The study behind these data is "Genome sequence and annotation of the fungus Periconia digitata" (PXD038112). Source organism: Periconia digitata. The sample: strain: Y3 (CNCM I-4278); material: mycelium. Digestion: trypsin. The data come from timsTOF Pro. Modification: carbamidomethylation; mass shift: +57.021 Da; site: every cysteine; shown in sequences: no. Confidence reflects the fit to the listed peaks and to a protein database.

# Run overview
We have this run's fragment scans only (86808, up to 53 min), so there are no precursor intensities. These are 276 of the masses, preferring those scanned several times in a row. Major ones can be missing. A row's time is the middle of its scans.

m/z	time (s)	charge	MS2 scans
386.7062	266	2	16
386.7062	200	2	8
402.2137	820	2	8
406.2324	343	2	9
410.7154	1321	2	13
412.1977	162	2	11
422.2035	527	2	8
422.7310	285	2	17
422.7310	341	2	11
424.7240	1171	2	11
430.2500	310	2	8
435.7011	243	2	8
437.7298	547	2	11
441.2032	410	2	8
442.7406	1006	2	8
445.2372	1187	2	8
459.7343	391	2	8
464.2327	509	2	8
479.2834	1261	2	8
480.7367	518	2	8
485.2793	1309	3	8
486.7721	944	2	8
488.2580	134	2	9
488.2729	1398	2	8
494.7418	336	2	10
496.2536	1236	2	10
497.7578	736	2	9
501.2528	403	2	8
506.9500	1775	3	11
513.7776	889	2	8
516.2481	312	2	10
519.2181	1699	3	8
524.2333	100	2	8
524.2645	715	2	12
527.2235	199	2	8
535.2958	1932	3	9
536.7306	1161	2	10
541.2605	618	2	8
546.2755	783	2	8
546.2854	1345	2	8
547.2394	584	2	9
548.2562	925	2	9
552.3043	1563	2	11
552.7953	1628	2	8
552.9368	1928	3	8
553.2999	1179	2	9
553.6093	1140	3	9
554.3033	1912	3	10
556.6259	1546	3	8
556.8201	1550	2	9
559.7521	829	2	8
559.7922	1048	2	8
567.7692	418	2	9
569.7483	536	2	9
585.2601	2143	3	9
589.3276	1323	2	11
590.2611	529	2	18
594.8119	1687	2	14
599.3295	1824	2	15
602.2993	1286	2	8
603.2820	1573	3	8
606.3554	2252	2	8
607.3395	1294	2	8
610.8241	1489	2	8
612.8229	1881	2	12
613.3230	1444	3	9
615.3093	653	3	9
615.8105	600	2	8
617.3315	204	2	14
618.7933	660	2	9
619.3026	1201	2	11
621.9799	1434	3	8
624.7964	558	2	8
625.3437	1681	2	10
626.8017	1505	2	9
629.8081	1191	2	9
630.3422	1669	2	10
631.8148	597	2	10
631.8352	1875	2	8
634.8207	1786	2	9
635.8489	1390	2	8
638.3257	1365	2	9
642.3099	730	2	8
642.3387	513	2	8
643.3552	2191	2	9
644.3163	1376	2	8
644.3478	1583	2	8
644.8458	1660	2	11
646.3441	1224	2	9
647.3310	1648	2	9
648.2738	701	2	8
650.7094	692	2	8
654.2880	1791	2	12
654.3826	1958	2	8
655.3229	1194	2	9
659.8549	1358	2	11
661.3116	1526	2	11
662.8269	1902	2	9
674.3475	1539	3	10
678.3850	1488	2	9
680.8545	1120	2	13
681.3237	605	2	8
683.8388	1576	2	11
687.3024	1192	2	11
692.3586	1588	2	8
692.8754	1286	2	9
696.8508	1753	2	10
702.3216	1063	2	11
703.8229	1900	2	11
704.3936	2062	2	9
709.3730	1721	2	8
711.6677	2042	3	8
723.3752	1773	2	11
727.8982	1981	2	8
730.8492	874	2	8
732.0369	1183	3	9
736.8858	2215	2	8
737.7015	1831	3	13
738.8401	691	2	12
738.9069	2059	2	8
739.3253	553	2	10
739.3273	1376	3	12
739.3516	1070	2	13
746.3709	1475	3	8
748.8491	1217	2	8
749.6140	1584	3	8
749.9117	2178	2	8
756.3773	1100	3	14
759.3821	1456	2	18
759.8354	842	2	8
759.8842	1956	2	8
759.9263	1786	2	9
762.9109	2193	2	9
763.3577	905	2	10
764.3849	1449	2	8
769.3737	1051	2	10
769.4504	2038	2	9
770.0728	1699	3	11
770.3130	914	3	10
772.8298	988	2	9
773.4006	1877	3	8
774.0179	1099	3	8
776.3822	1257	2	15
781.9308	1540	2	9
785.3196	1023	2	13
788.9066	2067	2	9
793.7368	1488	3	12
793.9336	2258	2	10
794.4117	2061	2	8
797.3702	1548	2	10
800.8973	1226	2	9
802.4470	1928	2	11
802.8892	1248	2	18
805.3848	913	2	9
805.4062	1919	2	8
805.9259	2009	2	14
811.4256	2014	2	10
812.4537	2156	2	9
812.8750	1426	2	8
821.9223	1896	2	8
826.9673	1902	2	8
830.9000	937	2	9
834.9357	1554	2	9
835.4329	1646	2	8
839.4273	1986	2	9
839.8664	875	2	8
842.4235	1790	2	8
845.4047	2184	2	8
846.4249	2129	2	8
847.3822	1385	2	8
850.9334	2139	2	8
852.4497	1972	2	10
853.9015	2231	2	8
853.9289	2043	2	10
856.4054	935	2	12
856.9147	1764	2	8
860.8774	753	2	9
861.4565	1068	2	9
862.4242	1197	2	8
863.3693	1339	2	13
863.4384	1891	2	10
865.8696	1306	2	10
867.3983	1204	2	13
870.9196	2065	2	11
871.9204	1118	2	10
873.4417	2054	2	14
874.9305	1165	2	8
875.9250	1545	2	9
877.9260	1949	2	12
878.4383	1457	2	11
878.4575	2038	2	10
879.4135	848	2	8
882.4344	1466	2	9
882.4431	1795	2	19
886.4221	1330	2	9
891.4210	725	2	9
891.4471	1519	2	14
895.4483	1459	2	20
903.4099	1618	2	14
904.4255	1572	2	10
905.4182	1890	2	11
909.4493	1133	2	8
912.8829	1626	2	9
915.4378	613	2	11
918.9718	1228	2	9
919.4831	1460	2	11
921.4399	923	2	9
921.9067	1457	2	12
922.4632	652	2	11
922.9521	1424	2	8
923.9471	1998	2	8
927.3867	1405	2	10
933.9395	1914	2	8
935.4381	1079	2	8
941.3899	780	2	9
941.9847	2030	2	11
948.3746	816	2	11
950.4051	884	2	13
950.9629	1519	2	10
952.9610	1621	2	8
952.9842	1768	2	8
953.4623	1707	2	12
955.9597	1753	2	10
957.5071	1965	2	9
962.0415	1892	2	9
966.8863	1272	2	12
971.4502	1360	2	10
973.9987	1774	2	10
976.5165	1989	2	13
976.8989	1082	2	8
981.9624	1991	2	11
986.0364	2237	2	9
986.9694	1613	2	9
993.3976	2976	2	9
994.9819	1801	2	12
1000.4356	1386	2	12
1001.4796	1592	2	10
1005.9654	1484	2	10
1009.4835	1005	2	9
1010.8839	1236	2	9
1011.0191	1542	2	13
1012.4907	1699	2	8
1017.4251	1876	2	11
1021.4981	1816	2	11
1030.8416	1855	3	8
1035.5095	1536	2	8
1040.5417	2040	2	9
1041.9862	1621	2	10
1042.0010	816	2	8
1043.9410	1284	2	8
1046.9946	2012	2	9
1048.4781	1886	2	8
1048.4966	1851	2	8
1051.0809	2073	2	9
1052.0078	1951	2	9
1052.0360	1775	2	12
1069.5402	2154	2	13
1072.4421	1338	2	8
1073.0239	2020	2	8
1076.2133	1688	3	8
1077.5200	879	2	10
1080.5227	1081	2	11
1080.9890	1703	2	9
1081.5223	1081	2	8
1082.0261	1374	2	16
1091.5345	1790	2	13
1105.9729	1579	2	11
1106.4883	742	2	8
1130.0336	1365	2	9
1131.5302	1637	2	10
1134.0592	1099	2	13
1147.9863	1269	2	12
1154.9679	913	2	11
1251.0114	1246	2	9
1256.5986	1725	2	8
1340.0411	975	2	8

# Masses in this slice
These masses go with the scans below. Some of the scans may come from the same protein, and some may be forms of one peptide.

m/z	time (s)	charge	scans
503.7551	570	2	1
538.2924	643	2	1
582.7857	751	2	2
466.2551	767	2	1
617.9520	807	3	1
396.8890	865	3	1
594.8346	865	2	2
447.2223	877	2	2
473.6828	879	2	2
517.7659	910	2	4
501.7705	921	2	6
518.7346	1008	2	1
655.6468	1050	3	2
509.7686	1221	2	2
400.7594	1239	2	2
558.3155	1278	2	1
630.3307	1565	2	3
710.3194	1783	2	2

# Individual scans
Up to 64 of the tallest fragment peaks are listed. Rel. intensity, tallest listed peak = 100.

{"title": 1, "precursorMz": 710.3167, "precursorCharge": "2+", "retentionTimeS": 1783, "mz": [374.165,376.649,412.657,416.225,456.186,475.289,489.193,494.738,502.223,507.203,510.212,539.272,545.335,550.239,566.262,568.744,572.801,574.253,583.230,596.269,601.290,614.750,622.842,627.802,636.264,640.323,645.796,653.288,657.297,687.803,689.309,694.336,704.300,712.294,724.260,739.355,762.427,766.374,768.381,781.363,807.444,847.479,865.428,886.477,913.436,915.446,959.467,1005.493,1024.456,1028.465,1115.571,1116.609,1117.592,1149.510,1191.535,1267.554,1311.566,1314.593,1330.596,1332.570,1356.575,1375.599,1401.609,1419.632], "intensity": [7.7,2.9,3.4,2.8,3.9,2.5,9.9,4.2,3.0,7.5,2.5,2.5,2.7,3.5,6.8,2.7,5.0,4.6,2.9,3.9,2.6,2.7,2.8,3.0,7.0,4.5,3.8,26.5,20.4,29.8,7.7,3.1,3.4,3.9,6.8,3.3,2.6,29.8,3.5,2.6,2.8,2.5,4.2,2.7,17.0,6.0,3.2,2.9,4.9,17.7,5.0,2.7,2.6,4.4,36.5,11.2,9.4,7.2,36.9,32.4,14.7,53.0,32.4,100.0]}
Putative peptide: EVYDFLSTSCAK - near certain
Fragment assignments: 566.262: y5, 653.288: y6, 766.374: y7, 913.436: y8, 1028.465: y9, 1191.535: y10, 596.269: y10 2+, 645.796: y11 2+, 507.203: b4, 374.165: b3-H2O, 489.193: b4-H2O, 636.264: b5-H2O, 1024.456: b9-H2O, 1419.632: parent

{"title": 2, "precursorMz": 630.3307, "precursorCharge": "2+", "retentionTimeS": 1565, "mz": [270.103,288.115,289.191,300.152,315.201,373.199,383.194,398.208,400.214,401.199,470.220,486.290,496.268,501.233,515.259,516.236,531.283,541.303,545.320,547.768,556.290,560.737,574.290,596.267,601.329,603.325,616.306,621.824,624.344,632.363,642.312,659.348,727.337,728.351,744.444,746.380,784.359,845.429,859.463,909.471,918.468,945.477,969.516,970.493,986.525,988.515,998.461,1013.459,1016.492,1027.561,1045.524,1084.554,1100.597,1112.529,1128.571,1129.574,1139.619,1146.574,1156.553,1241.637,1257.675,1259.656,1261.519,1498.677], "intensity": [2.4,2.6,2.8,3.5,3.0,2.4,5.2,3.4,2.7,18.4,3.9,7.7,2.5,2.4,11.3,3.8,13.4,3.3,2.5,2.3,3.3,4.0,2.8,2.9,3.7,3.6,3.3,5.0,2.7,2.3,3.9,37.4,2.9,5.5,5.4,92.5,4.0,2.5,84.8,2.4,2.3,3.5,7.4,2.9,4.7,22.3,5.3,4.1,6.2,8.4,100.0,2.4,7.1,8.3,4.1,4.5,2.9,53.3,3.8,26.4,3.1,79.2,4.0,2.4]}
Putative peptide: LTGELSGWTAPK - near certain
Fragment assignments: 315.201: y3, 659.348: y6, 746.380: y7, 859.463: y8, 988.515: y9, 1045.524: y10, 1146.574: y11, 401.199: b4, 945.477: b9, 1016.492: b10, 642.312: y6-NH3, 970.493: y9-H2O, 1128.571: y11-H2O, 383.194: b4-H2O, 496.268: b5-H2O, 621.824: parent-NH3 2+, 1259.656: parent, 288.115: int TGE, 300.152: int GEL, 1129.574: y11-H2O iso1

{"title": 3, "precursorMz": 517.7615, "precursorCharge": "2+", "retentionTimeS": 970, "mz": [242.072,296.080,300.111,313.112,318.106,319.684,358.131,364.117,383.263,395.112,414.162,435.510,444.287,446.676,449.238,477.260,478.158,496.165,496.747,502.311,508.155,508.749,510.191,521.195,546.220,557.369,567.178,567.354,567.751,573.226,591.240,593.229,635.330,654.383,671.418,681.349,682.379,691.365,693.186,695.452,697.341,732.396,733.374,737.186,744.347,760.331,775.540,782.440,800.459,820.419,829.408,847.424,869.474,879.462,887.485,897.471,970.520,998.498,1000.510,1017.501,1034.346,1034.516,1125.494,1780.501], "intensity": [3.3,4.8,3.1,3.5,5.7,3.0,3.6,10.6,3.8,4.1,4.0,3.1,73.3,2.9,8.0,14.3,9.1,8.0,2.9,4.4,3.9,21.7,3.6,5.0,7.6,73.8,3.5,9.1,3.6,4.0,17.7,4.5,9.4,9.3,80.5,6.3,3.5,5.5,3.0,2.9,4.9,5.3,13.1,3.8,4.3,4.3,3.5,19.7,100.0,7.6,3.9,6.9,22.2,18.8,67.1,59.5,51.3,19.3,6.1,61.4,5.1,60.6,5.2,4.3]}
Putative peptide: M[Oxidation]SENLGIVR - near certain
Fragment assignments: 444.287: y4, 557.369: y5, 671.418: y6, 800.459: y7, 887.485: y8, 364.117: b3, 478.158: b4, 591.240: b5, 654.383: y6-NH3, 782.440: y7-H2O, 869.474: y8-H2O, 414.162: b4-CH4SO, 573.226: b5-H2O, 383.263: int LGIV

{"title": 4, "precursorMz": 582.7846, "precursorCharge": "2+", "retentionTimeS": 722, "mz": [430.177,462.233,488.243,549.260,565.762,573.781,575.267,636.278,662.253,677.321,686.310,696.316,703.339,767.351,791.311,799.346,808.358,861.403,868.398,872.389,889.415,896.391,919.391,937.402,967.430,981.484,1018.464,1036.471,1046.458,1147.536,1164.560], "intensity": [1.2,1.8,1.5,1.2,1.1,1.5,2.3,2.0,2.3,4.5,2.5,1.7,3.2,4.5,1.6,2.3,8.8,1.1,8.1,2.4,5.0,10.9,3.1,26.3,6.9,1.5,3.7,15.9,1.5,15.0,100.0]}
Putative peptide: KVEMTNWEK - near certain
Fragment assignments: 462.233: y3, 677.321: y5, 808.358: y6, 937.402: y7, 1036.471: y8, 703.339: b6, 889.415: b7, 1018.464: b8, 919.391: y7-H2O, 686.310: b6-NH3, 872.389: b7-NH3, 573.781: parent-H2O 2+, 1164.560: parent
Likely co-fragmented peptide: VVAPYSSEDAK, charge 2, m/z 583.28; its peaks: 636.278: y6, 799.346: y7, 896.391: y8, 967.430: y9

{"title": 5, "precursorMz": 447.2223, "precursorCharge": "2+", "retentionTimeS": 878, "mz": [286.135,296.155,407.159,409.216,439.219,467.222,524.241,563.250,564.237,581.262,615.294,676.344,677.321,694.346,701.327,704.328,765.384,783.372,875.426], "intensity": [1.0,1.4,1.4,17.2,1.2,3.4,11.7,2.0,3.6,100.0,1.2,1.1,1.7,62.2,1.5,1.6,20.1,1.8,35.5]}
Putative peptide: QAIGDFSR - near certain
Fragment assignments: 409.216: y3, 524.241: y4, 581.262: y5, 694.346: y6, 765.384: y7, 563.250: y5-H2O, 564.237: y5-NH3, 677.321: y6-NH3, 296.155: b3-NH3, 467.222: b5-H2O, 701.327: b7-H2O, 286.135: int IGD

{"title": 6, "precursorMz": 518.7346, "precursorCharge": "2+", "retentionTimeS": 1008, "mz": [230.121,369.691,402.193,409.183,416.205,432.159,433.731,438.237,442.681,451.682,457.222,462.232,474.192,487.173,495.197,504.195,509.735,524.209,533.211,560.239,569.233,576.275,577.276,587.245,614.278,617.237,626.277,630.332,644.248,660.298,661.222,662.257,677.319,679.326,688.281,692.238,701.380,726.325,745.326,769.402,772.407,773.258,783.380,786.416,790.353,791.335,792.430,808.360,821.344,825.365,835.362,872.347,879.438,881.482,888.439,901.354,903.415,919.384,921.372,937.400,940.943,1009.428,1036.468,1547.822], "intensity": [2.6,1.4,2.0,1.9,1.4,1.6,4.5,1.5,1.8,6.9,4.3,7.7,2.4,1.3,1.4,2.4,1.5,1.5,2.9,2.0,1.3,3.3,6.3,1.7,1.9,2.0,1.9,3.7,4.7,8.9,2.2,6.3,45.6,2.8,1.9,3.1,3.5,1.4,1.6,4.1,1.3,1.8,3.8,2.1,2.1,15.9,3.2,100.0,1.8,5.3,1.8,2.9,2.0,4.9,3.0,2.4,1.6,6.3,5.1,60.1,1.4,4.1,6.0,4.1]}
Compared with scan 4, this peptide measures about 128.10 Da lighter. Recurring here: that scan's y3, y5, y6 and y7.
Putative peptide: VEMTNWEK - near certain
Fragment assignments: 462.232: y3, 576.275: y4, 677.319: y5, 808.360: y6, 937.400: y7, 660.298: y5-NH3, 790.353: y6-H2O, 791.335: y6-NH3, 919.384: y7-H2O, 872.347: b7-H2O, 509.735: parent-H2O 2+, 1036.468: parent, 533.211: int MTNW

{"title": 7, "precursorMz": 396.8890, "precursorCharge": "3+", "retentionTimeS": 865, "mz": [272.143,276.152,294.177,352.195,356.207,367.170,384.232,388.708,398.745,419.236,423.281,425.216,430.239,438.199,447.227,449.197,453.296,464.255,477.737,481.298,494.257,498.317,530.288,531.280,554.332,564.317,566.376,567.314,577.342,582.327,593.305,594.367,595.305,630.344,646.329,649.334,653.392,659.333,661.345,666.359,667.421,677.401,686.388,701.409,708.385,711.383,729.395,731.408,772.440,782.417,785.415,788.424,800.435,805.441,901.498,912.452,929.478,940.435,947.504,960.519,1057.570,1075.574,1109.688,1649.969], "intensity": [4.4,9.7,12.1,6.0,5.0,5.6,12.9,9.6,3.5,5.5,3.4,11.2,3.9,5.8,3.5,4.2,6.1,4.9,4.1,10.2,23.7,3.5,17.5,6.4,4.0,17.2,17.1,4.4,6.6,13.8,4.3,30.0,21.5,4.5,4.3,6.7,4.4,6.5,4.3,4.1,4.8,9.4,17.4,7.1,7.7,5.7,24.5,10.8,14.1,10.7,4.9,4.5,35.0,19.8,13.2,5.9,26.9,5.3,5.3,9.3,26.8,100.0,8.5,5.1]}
Putative peptide: LNRPLTFAEK - near certain
Fragment assignments: 276.152: y2, 494.257: y4, 595.305: y5, 708.385: y6, 805.441: y7, 1075.574: y9, 384.232: b3, 594.367: b5, 788.424: y7-NH3, 1057.570: y9-H2O, 464.255: b4-NH3, 577.342: b5-NH3, 677.401: b6-H2O, 566.376: a5, 449.197: int TFAE, 659.333: int PLTFAE

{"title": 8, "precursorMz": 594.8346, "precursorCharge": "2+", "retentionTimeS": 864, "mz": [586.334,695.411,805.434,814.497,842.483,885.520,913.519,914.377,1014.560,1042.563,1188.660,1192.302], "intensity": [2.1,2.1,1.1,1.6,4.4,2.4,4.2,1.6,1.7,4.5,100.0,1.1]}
Putative peptide: LNRPLTFAEK - very likely
Fragment assignments: 805.434: y7, 695.411: b6, 842.483: b7, 913.519: b8, 1042.563: b9, 885.520: a8, 1014.560: a9, 1188.660: parent

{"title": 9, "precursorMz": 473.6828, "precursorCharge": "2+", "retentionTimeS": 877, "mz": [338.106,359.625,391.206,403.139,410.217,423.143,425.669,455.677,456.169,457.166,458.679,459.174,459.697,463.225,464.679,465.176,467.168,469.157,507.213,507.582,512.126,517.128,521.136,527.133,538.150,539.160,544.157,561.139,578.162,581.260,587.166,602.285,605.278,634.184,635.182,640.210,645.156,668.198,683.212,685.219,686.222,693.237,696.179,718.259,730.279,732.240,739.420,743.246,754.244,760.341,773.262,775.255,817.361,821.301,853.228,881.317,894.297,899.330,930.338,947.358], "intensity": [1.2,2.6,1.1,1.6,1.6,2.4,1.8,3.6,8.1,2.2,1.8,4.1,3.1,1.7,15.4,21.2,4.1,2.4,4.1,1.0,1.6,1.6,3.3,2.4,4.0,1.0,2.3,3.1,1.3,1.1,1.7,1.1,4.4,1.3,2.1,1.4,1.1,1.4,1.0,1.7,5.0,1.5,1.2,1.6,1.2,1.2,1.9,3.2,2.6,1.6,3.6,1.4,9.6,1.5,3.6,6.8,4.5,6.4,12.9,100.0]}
Putative peptide: no peptide assigned

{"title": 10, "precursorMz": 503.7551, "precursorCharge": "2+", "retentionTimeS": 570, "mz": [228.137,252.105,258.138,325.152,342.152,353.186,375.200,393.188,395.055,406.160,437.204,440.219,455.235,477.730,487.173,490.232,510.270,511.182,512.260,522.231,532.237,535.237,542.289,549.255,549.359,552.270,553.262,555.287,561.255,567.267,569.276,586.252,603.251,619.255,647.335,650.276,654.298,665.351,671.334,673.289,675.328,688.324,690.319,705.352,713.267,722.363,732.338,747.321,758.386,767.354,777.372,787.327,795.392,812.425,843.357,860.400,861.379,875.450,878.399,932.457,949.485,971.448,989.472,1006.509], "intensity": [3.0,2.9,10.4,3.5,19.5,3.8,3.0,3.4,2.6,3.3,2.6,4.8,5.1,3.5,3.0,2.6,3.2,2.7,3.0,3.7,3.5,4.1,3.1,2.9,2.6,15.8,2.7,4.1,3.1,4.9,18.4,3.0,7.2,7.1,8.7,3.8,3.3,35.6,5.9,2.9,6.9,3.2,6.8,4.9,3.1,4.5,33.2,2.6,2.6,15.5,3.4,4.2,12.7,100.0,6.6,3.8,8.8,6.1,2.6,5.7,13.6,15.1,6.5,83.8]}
Putative peptide: GHFINYQK - near certain
Fragment assignments: 552.270: y4, 665.351: y5, 812.425: y6, 949.485: y7, 342.152: b3, 455.235: b4, 569.276: b5, 732.338: b6, 860.400: b7, 258.138: y2-NH3, 535.237: y4-NH3, 795.392: y6-NH3, 932.457: y7-NH3, 843.357: b7-NH3, 375.200: int FIN

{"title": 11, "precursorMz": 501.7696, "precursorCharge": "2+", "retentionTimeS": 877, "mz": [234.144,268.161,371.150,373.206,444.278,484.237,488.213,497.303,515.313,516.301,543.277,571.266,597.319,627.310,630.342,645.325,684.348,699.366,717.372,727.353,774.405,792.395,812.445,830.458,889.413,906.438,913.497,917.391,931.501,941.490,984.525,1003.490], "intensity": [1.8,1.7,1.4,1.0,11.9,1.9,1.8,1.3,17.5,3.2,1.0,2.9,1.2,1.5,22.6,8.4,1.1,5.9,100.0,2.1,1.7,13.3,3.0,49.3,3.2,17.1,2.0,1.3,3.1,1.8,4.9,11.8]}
Putative peptide: ATISDAPLSK - near certain
Fragment assignments: 234.144: y2, 444.278: y4, 515.313: y5, 630.342: y6, 717.372: y7, 830.458: y8, 931.501: y9, 373.206: b4, 497.303: y5-H2O, 699.366: y7-H2O, 812.445: y8-H2O, 913.497: y9-H2O, 268.161: b3-H2O

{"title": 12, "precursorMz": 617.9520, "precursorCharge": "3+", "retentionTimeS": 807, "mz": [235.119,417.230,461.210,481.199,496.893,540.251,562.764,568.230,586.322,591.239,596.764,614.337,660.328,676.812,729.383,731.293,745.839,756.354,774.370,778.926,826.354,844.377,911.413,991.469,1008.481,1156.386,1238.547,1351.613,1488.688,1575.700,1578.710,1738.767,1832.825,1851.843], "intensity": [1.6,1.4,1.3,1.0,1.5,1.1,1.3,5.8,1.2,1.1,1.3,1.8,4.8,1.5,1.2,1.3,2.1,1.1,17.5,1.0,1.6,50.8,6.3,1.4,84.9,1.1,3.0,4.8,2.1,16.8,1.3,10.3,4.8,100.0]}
Putative peptide: LYSHLDDPHNQDIER - near certain
Fragment assignments: 660.328: y5, 774.370: y6, 911.413: y7, 1008.481: y8, 1238.547: y10, 1351.613: y11, 1488.688: y12, 496.893: y12 3+, 1575.700: y13, 1738.767: y14, 614.337: b5, 844.377: b7, 596.764: b10 2+, 756.354: y6-H2O, 991.469: y8-NH3, 1851.843: parent, 235.119: int PH, 481.199: int HLDD

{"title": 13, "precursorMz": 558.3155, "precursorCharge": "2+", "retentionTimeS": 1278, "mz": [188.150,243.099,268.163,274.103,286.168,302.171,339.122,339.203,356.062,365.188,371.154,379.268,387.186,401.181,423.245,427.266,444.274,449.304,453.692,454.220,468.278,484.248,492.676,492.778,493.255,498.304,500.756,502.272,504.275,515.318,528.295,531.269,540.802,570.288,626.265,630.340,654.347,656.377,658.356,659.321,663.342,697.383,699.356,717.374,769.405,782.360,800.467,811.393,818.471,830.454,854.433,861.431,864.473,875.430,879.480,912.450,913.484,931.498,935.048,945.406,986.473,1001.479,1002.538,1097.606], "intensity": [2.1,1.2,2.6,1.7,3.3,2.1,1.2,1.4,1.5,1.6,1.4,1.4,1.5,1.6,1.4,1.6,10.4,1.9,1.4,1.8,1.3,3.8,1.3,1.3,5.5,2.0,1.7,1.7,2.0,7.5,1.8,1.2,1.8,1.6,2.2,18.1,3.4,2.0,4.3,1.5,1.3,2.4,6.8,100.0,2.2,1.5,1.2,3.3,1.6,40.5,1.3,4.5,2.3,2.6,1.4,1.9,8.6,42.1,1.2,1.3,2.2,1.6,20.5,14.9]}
Against scan 11, this peptide measures about 113.09 Da heavier. Recurring here: scan 11's y4, y5, y6, y7, y8 and y9.
Putative peptide: LATISDAPLSK - near certain
Fragment assignments: 444.274: y4, 515.318: y5, 630.340: y6, 717.374: y7, 830.454: y8, 931.498: y9, 1002.538: y10, 286.168: b3, 769.405: b8, 699.356: y7-H2O, 913.484: y9-H2O, 492.778: y10-H2O 2+, 493.255: y10-NH3 2+, 268.163: b3-H2O, 468.278: b5-H2O, 654.347: b7-H2O, 864.473: b9-H2O, 274.103: int SDA, 302.171: int TIS, 371.154: int SDAP, 387.186: int ISDA

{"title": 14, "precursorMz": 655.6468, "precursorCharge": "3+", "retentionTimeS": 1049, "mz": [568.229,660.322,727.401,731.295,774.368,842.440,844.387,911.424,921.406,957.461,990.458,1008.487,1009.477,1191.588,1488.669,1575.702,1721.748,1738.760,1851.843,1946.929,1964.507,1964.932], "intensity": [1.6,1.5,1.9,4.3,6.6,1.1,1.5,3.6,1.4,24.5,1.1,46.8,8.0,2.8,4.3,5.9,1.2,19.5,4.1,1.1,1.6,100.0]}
Compared with scan 12, the neutral mass is about 113.08 Da heavier. Shared peaks include scan 12's y5, y6, y7, y8, y12, y13 and y14. Shifted by that mass: scan 12's b7 to 957.461 (b8 here).
Putative peptide: ILYSHLDDPHNQDIER - near certain
Fragment assignments: 660.322: y5, 774.368: y6, 911.424: y7, 1008.487: y8, 1488.669: y12, 1575.702: y13, 1738.760: y14, 1851.843: y15, 727.401: b6, 842.440: b7, 957.461: b8, 990.458: y8-H2O, 1721.748: y14-NH3, 1964.932: parent

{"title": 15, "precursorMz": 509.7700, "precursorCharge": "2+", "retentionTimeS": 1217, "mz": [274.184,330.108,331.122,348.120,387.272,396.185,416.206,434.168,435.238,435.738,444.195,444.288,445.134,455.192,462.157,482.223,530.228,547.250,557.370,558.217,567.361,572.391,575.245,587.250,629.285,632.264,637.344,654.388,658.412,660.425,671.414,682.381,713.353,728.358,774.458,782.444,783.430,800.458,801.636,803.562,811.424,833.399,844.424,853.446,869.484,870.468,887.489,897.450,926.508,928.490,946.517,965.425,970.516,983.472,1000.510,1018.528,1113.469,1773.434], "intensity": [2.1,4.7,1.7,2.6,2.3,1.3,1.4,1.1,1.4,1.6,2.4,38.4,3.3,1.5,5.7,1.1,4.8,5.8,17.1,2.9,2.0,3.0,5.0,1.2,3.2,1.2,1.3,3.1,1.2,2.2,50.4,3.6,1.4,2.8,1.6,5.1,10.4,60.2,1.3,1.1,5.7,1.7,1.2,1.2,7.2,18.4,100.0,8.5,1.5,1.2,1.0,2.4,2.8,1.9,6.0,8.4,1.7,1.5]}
Relative to scan 3, the neutral mass is about 15.98 Da lighter. Shared peaks include scan 3's y4, y5, y6, y7 and y8. Moved by the same mass: that scan's b5 to 575.245.
Putative peptide: MSENLGIVR - near certain
Fragment assignments: 274.184: y2, 387.272: y3, 444.288: y4, 557.370: y5, 671.414: y6, 800.458: y7, 887.489: y8, 348.120: b3, 462.157: b4, 575.245: b5, 632.264: b6, 844.424: b8, 654.388: y6-NH3, 782.444: y7-H2O, 783.430: y7-NH3, 869.484: y8-H2O, 870.468: y8-NH3, 435.238: y8-H2O 2+, 435.738: y8-NH3 2+, 330.108: b3-H2O, 445.134: b4-NH3, 558.217: b5-NH3, 434.168: a4, 547.250: a5, 1018.528: parent, 331.122: int SEN

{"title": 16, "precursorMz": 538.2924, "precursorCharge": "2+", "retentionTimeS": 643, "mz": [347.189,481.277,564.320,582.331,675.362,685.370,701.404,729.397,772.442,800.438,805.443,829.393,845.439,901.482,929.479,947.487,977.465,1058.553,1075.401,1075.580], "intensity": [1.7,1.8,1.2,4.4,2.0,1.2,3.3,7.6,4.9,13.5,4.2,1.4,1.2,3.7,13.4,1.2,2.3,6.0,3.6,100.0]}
Relative to scan 8, the neutral mass is about 113.08 Da lighter. Recurring here: that scan's y7. Shifted by that mass: that scan's b6 to 582.331 (b5 here), b7 to 729.397 (b6 here), b8 to 800.438 (b7 here), b9 to 929.479 (b8 here).
Putative peptide: NRPLTFAEK - near certain
Fragment assignments: 347.189: y3, 805.443: y7, 481.277: y8 2+, 582.331: b5, 729.397: b6, 800.438: b7, 929.479: b8, 564.320: b5-H2O, 701.404: a6, 772.442: a7, 901.482: a8, 1075.580: parent

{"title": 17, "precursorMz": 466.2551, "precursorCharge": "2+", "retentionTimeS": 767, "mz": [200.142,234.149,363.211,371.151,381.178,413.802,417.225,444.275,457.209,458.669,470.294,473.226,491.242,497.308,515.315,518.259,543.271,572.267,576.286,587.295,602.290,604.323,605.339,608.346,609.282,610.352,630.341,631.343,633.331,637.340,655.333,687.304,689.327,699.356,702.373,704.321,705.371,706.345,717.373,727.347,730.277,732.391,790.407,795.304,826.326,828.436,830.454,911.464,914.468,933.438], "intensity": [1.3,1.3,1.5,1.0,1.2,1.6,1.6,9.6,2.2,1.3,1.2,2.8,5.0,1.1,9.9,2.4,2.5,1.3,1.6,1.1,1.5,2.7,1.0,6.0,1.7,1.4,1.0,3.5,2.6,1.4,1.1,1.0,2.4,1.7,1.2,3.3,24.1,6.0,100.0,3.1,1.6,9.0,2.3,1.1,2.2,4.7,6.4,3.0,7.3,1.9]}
Against scan 11, the neutral mass is about 71.03 Da lighter. Shared peaks include scan 11's y4, y5, y6, y7 and y8.
Putative peptide: TISDAPLSK - near certain
Fragment assignments: 444.275: y4, 515.315: y5, 630.341: y6, 717.373: y7, 830.454: y8, 497.308: y5-H2O, 699.356: y7-H2O, 371.151: int SDAP

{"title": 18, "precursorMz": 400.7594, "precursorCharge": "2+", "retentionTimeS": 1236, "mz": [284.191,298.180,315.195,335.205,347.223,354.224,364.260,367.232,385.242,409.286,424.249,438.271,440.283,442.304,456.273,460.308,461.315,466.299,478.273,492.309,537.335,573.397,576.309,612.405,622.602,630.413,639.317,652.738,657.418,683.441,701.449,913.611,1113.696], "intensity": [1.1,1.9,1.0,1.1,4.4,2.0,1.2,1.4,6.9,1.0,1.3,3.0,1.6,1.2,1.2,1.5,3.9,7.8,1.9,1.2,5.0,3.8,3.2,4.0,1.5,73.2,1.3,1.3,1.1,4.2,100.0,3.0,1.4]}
Putative peptide: VAGLLTVK - near certain
Fragment assignments: 347.223: y3, 460.308: y4, 573.397: y5, 630.413: y6, 701.449: y7, 612.405: y6-H2O, 683.441: y7-H2O, 537.335: b6-H2O, 385.242: int GLLT

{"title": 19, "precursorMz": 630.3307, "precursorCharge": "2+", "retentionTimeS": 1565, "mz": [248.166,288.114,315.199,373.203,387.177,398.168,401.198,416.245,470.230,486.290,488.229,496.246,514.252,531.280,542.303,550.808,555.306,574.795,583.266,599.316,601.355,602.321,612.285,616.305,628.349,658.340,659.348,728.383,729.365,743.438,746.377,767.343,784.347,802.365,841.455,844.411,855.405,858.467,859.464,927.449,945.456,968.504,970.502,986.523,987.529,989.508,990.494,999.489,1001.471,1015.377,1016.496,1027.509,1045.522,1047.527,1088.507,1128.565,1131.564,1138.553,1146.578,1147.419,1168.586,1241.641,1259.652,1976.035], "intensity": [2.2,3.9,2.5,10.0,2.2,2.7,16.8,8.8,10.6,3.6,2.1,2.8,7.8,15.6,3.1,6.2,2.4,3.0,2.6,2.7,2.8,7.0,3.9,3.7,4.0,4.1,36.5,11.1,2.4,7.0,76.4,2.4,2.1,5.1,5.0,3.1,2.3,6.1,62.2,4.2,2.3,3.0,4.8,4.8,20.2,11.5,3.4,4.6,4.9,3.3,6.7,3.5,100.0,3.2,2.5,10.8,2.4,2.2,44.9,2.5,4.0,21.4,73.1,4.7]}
Same precursor as scan 2 and at about the same time. Recurring here: that scan's b9, b10, y3, y6, y7, y8, y10 and y11.
Putative peptide: LTGELSGWTAPK - near certain
Fragment assignments: 315.199: y3, 416.245: y4, 602.321: y5, 659.348: y6, 746.377: y7, 859.464: y8, 1045.522: y10, 1146.578: y11, 401.198: b4, 658.340: b7, 844.411: b8, 945.456: b9, 1016.496: b10, 728.383: y7-H2O, 729.365: y7-NH3, 841.455: y8-H2O, 970.502: y9-H2O, 1027.509: y10-H2O, 514.252: y10-H2O 2+, 1128.565: y11-H2O, 927.449: b9-H2O, 373.203: a4, 1259.652: parent, 288.114: int TGE

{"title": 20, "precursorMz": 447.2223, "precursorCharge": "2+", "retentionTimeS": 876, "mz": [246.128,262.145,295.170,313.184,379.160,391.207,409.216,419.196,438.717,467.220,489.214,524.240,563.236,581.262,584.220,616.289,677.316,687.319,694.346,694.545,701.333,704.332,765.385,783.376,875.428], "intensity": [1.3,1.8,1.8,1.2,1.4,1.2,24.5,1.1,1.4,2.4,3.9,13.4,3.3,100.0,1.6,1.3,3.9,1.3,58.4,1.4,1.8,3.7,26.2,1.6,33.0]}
The same precursor as scan 5 and at about the same time. Recurring here: scan 5's y3, y4, y5, y6 and y7.
Putative peptide: QAIGDFSR - near certain
Fragment assignments: 409.216: y3, 524.240: y4, 581.262: y5, 694.346: y6, 765.385: y7, 313.184: b3, 391.207: y3-H2O, 677.316: y6-NH3, 295.170: b3-H2O, 467.220: b5-H2O

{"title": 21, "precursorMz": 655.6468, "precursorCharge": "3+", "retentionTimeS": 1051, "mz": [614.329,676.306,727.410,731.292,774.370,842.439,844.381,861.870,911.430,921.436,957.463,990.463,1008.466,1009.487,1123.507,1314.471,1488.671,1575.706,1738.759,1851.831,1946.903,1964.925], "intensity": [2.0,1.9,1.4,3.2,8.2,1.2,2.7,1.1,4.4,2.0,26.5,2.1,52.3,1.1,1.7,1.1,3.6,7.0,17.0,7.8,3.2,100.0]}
The same precursor as scan 14 and at about the same time. The peaks in common include scan 14's b8, y6, y7, y8, y12, y13, y14 and y15.
Putative peptide: ILYSHLDDPHNQDIER - near certain
Fragment assignments: 774.370: y6, 911.430: y7, 1008.466: y8, 1123.507: y9, 676.306: y11 2+, 1488.671: y12, 1575.706: y13, 1738.759: y14, 1851.831: y15, 614.329: b5, 727.410: b6, 842.439: b7, 957.463: b8, 990.463: y8-H2O, 1964.925: parent

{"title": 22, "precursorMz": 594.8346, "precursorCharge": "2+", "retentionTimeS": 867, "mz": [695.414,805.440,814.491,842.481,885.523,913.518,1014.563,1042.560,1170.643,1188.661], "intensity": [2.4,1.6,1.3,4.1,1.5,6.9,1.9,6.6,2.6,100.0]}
Same precursor as scan 8 and at about the same time. Recurring here: that scan's b6, b7, b8, b9 and y7.
Putative peptide: LNRPLTFAEK - near certain
Fragment assignments: 805.440: y7, 695.414: b6, 842.481: b7, 913.518: b8, 1042.560: b9, 814.491: a7, 885.523: a8, 1014.563: a9, 1188.661: parent

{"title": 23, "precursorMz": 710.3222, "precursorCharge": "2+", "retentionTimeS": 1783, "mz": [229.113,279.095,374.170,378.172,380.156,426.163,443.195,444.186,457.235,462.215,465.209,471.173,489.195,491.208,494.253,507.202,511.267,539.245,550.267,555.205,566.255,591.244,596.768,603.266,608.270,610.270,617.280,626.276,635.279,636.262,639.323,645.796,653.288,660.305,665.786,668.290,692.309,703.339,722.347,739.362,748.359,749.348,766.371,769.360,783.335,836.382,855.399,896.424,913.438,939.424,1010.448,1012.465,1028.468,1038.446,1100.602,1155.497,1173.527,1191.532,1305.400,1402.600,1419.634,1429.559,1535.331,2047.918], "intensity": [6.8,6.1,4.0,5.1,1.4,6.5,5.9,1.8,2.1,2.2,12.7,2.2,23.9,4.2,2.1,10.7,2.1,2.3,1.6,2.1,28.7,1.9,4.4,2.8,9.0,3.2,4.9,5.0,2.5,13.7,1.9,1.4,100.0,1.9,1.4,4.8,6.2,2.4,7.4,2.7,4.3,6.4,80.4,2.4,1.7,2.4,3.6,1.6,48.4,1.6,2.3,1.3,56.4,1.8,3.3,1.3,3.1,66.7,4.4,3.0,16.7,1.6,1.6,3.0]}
The same precursor as scan 1 and at about the same time. Shared peaks include that scan's b4, y5, y6, y7, y8, y9, y10 and y11 2+.
Putative peptide: EVYDFLSTSCAK - near certain
Fragment assignments: 378.172: y3, 465.209: y4, 566.255: y5, 653.288: y6, 766.371: y7, 913.438: y8, 1028.468: y9, 1191.532: y10, 645.796: y11 2+, 229.113: b2, 507.202: b4, 635.279: y6-H2O, 748.359: y7-H2O, 896.424: y8-NH3, 1010.448: y9-H2O, 1173.527: y10-H2O, 374.170: b3-H2O, 489.195: b4-H2O, 636.262: b5-H2O, 749.348: b6-H2O, 836.382: b7-H2O, 1419.634: parent, 279.095: int YD, 426.163: int YDF, 539.245: int YDFL

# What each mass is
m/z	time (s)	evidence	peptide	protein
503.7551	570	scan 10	GHFINYQK	Aconitate hydratase, mitochondrial (A0A9W4UKW9)
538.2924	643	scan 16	NRPLTFAEK	Aconitate hydratase, mitochondrial (A0A9W4UKW9)
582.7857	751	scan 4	KVEMTNWEK	Aconitate hydratase, mitochondrial (A0A9W4UKW9)
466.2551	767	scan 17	TISDAPLSK	Aconitate hydratase, mitochondrial (A0A9W4UKW9)
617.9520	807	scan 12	LYSHLDDPHNQDIER	Aconitate hydratase, mitochondrial (A0A9W4UKW9)
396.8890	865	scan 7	LNRPLTFAEK	Aconitate hydratase, mitochondrial (A0A9W4UKW9)
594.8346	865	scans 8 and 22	LNRPLTFAEK	Aconitate hydratase, mitochondrial (A0A9W4UKW9)
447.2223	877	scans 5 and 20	QAIGDFSR	Aconitate hydratase, mitochondrial (A0A9W4UKW9)
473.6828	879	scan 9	unassigned	-
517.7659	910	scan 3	M[Oxidation]SENLGIVR	Aconitate hydratase, mitochondrial (A0A9W4UKW9)
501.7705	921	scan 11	ATISDAPLSK	Aconitate hydratase, mitochondrial (A0A9W4UKW9)
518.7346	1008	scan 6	VEMTNWEK	Aconitate hydratase, mitochondrial (A0A9W4UKW9)
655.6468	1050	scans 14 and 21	ILYSHLDDPHNQDIER	Aconitate hydratase, mitochondrial (A0A9W4UKW9)
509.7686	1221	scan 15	MSENLGIVR	Aconitate hydratase, mitochondrial (A0A9W4UKW9)
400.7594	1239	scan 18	VAGLLTVK	Aconitate hydratase, mitochondrial (A0A9W4UKW9)
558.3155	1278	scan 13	LATISDAPLSK	Aconitate hydratase, mitochondrial (A0A9W4UKW9)
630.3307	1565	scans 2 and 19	LTGELSGWTAPK	Aconitate hydratase, mitochondrial (A0A9W4UKW9)
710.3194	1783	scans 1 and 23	EVYDFLSTSCAK	Aconitate hydratase, mitochondrial (A0A9W4UKW9)

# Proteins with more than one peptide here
- Scans 1, 2, 3, 4, 5, 6, 7, 8, 10, 11, 12, 13, 14, 15, 16, 17, 18, 19, 20, 21, 22 and 23: 15 peptides of Aconitate hydratase, mitochondrial (PDIGIT_LOCUS11642, A0A9W4UKW9). These scans cover residues 20-56, 59-84, 149-160, 234-245, 251-258 and 313-320 of its 779 residues.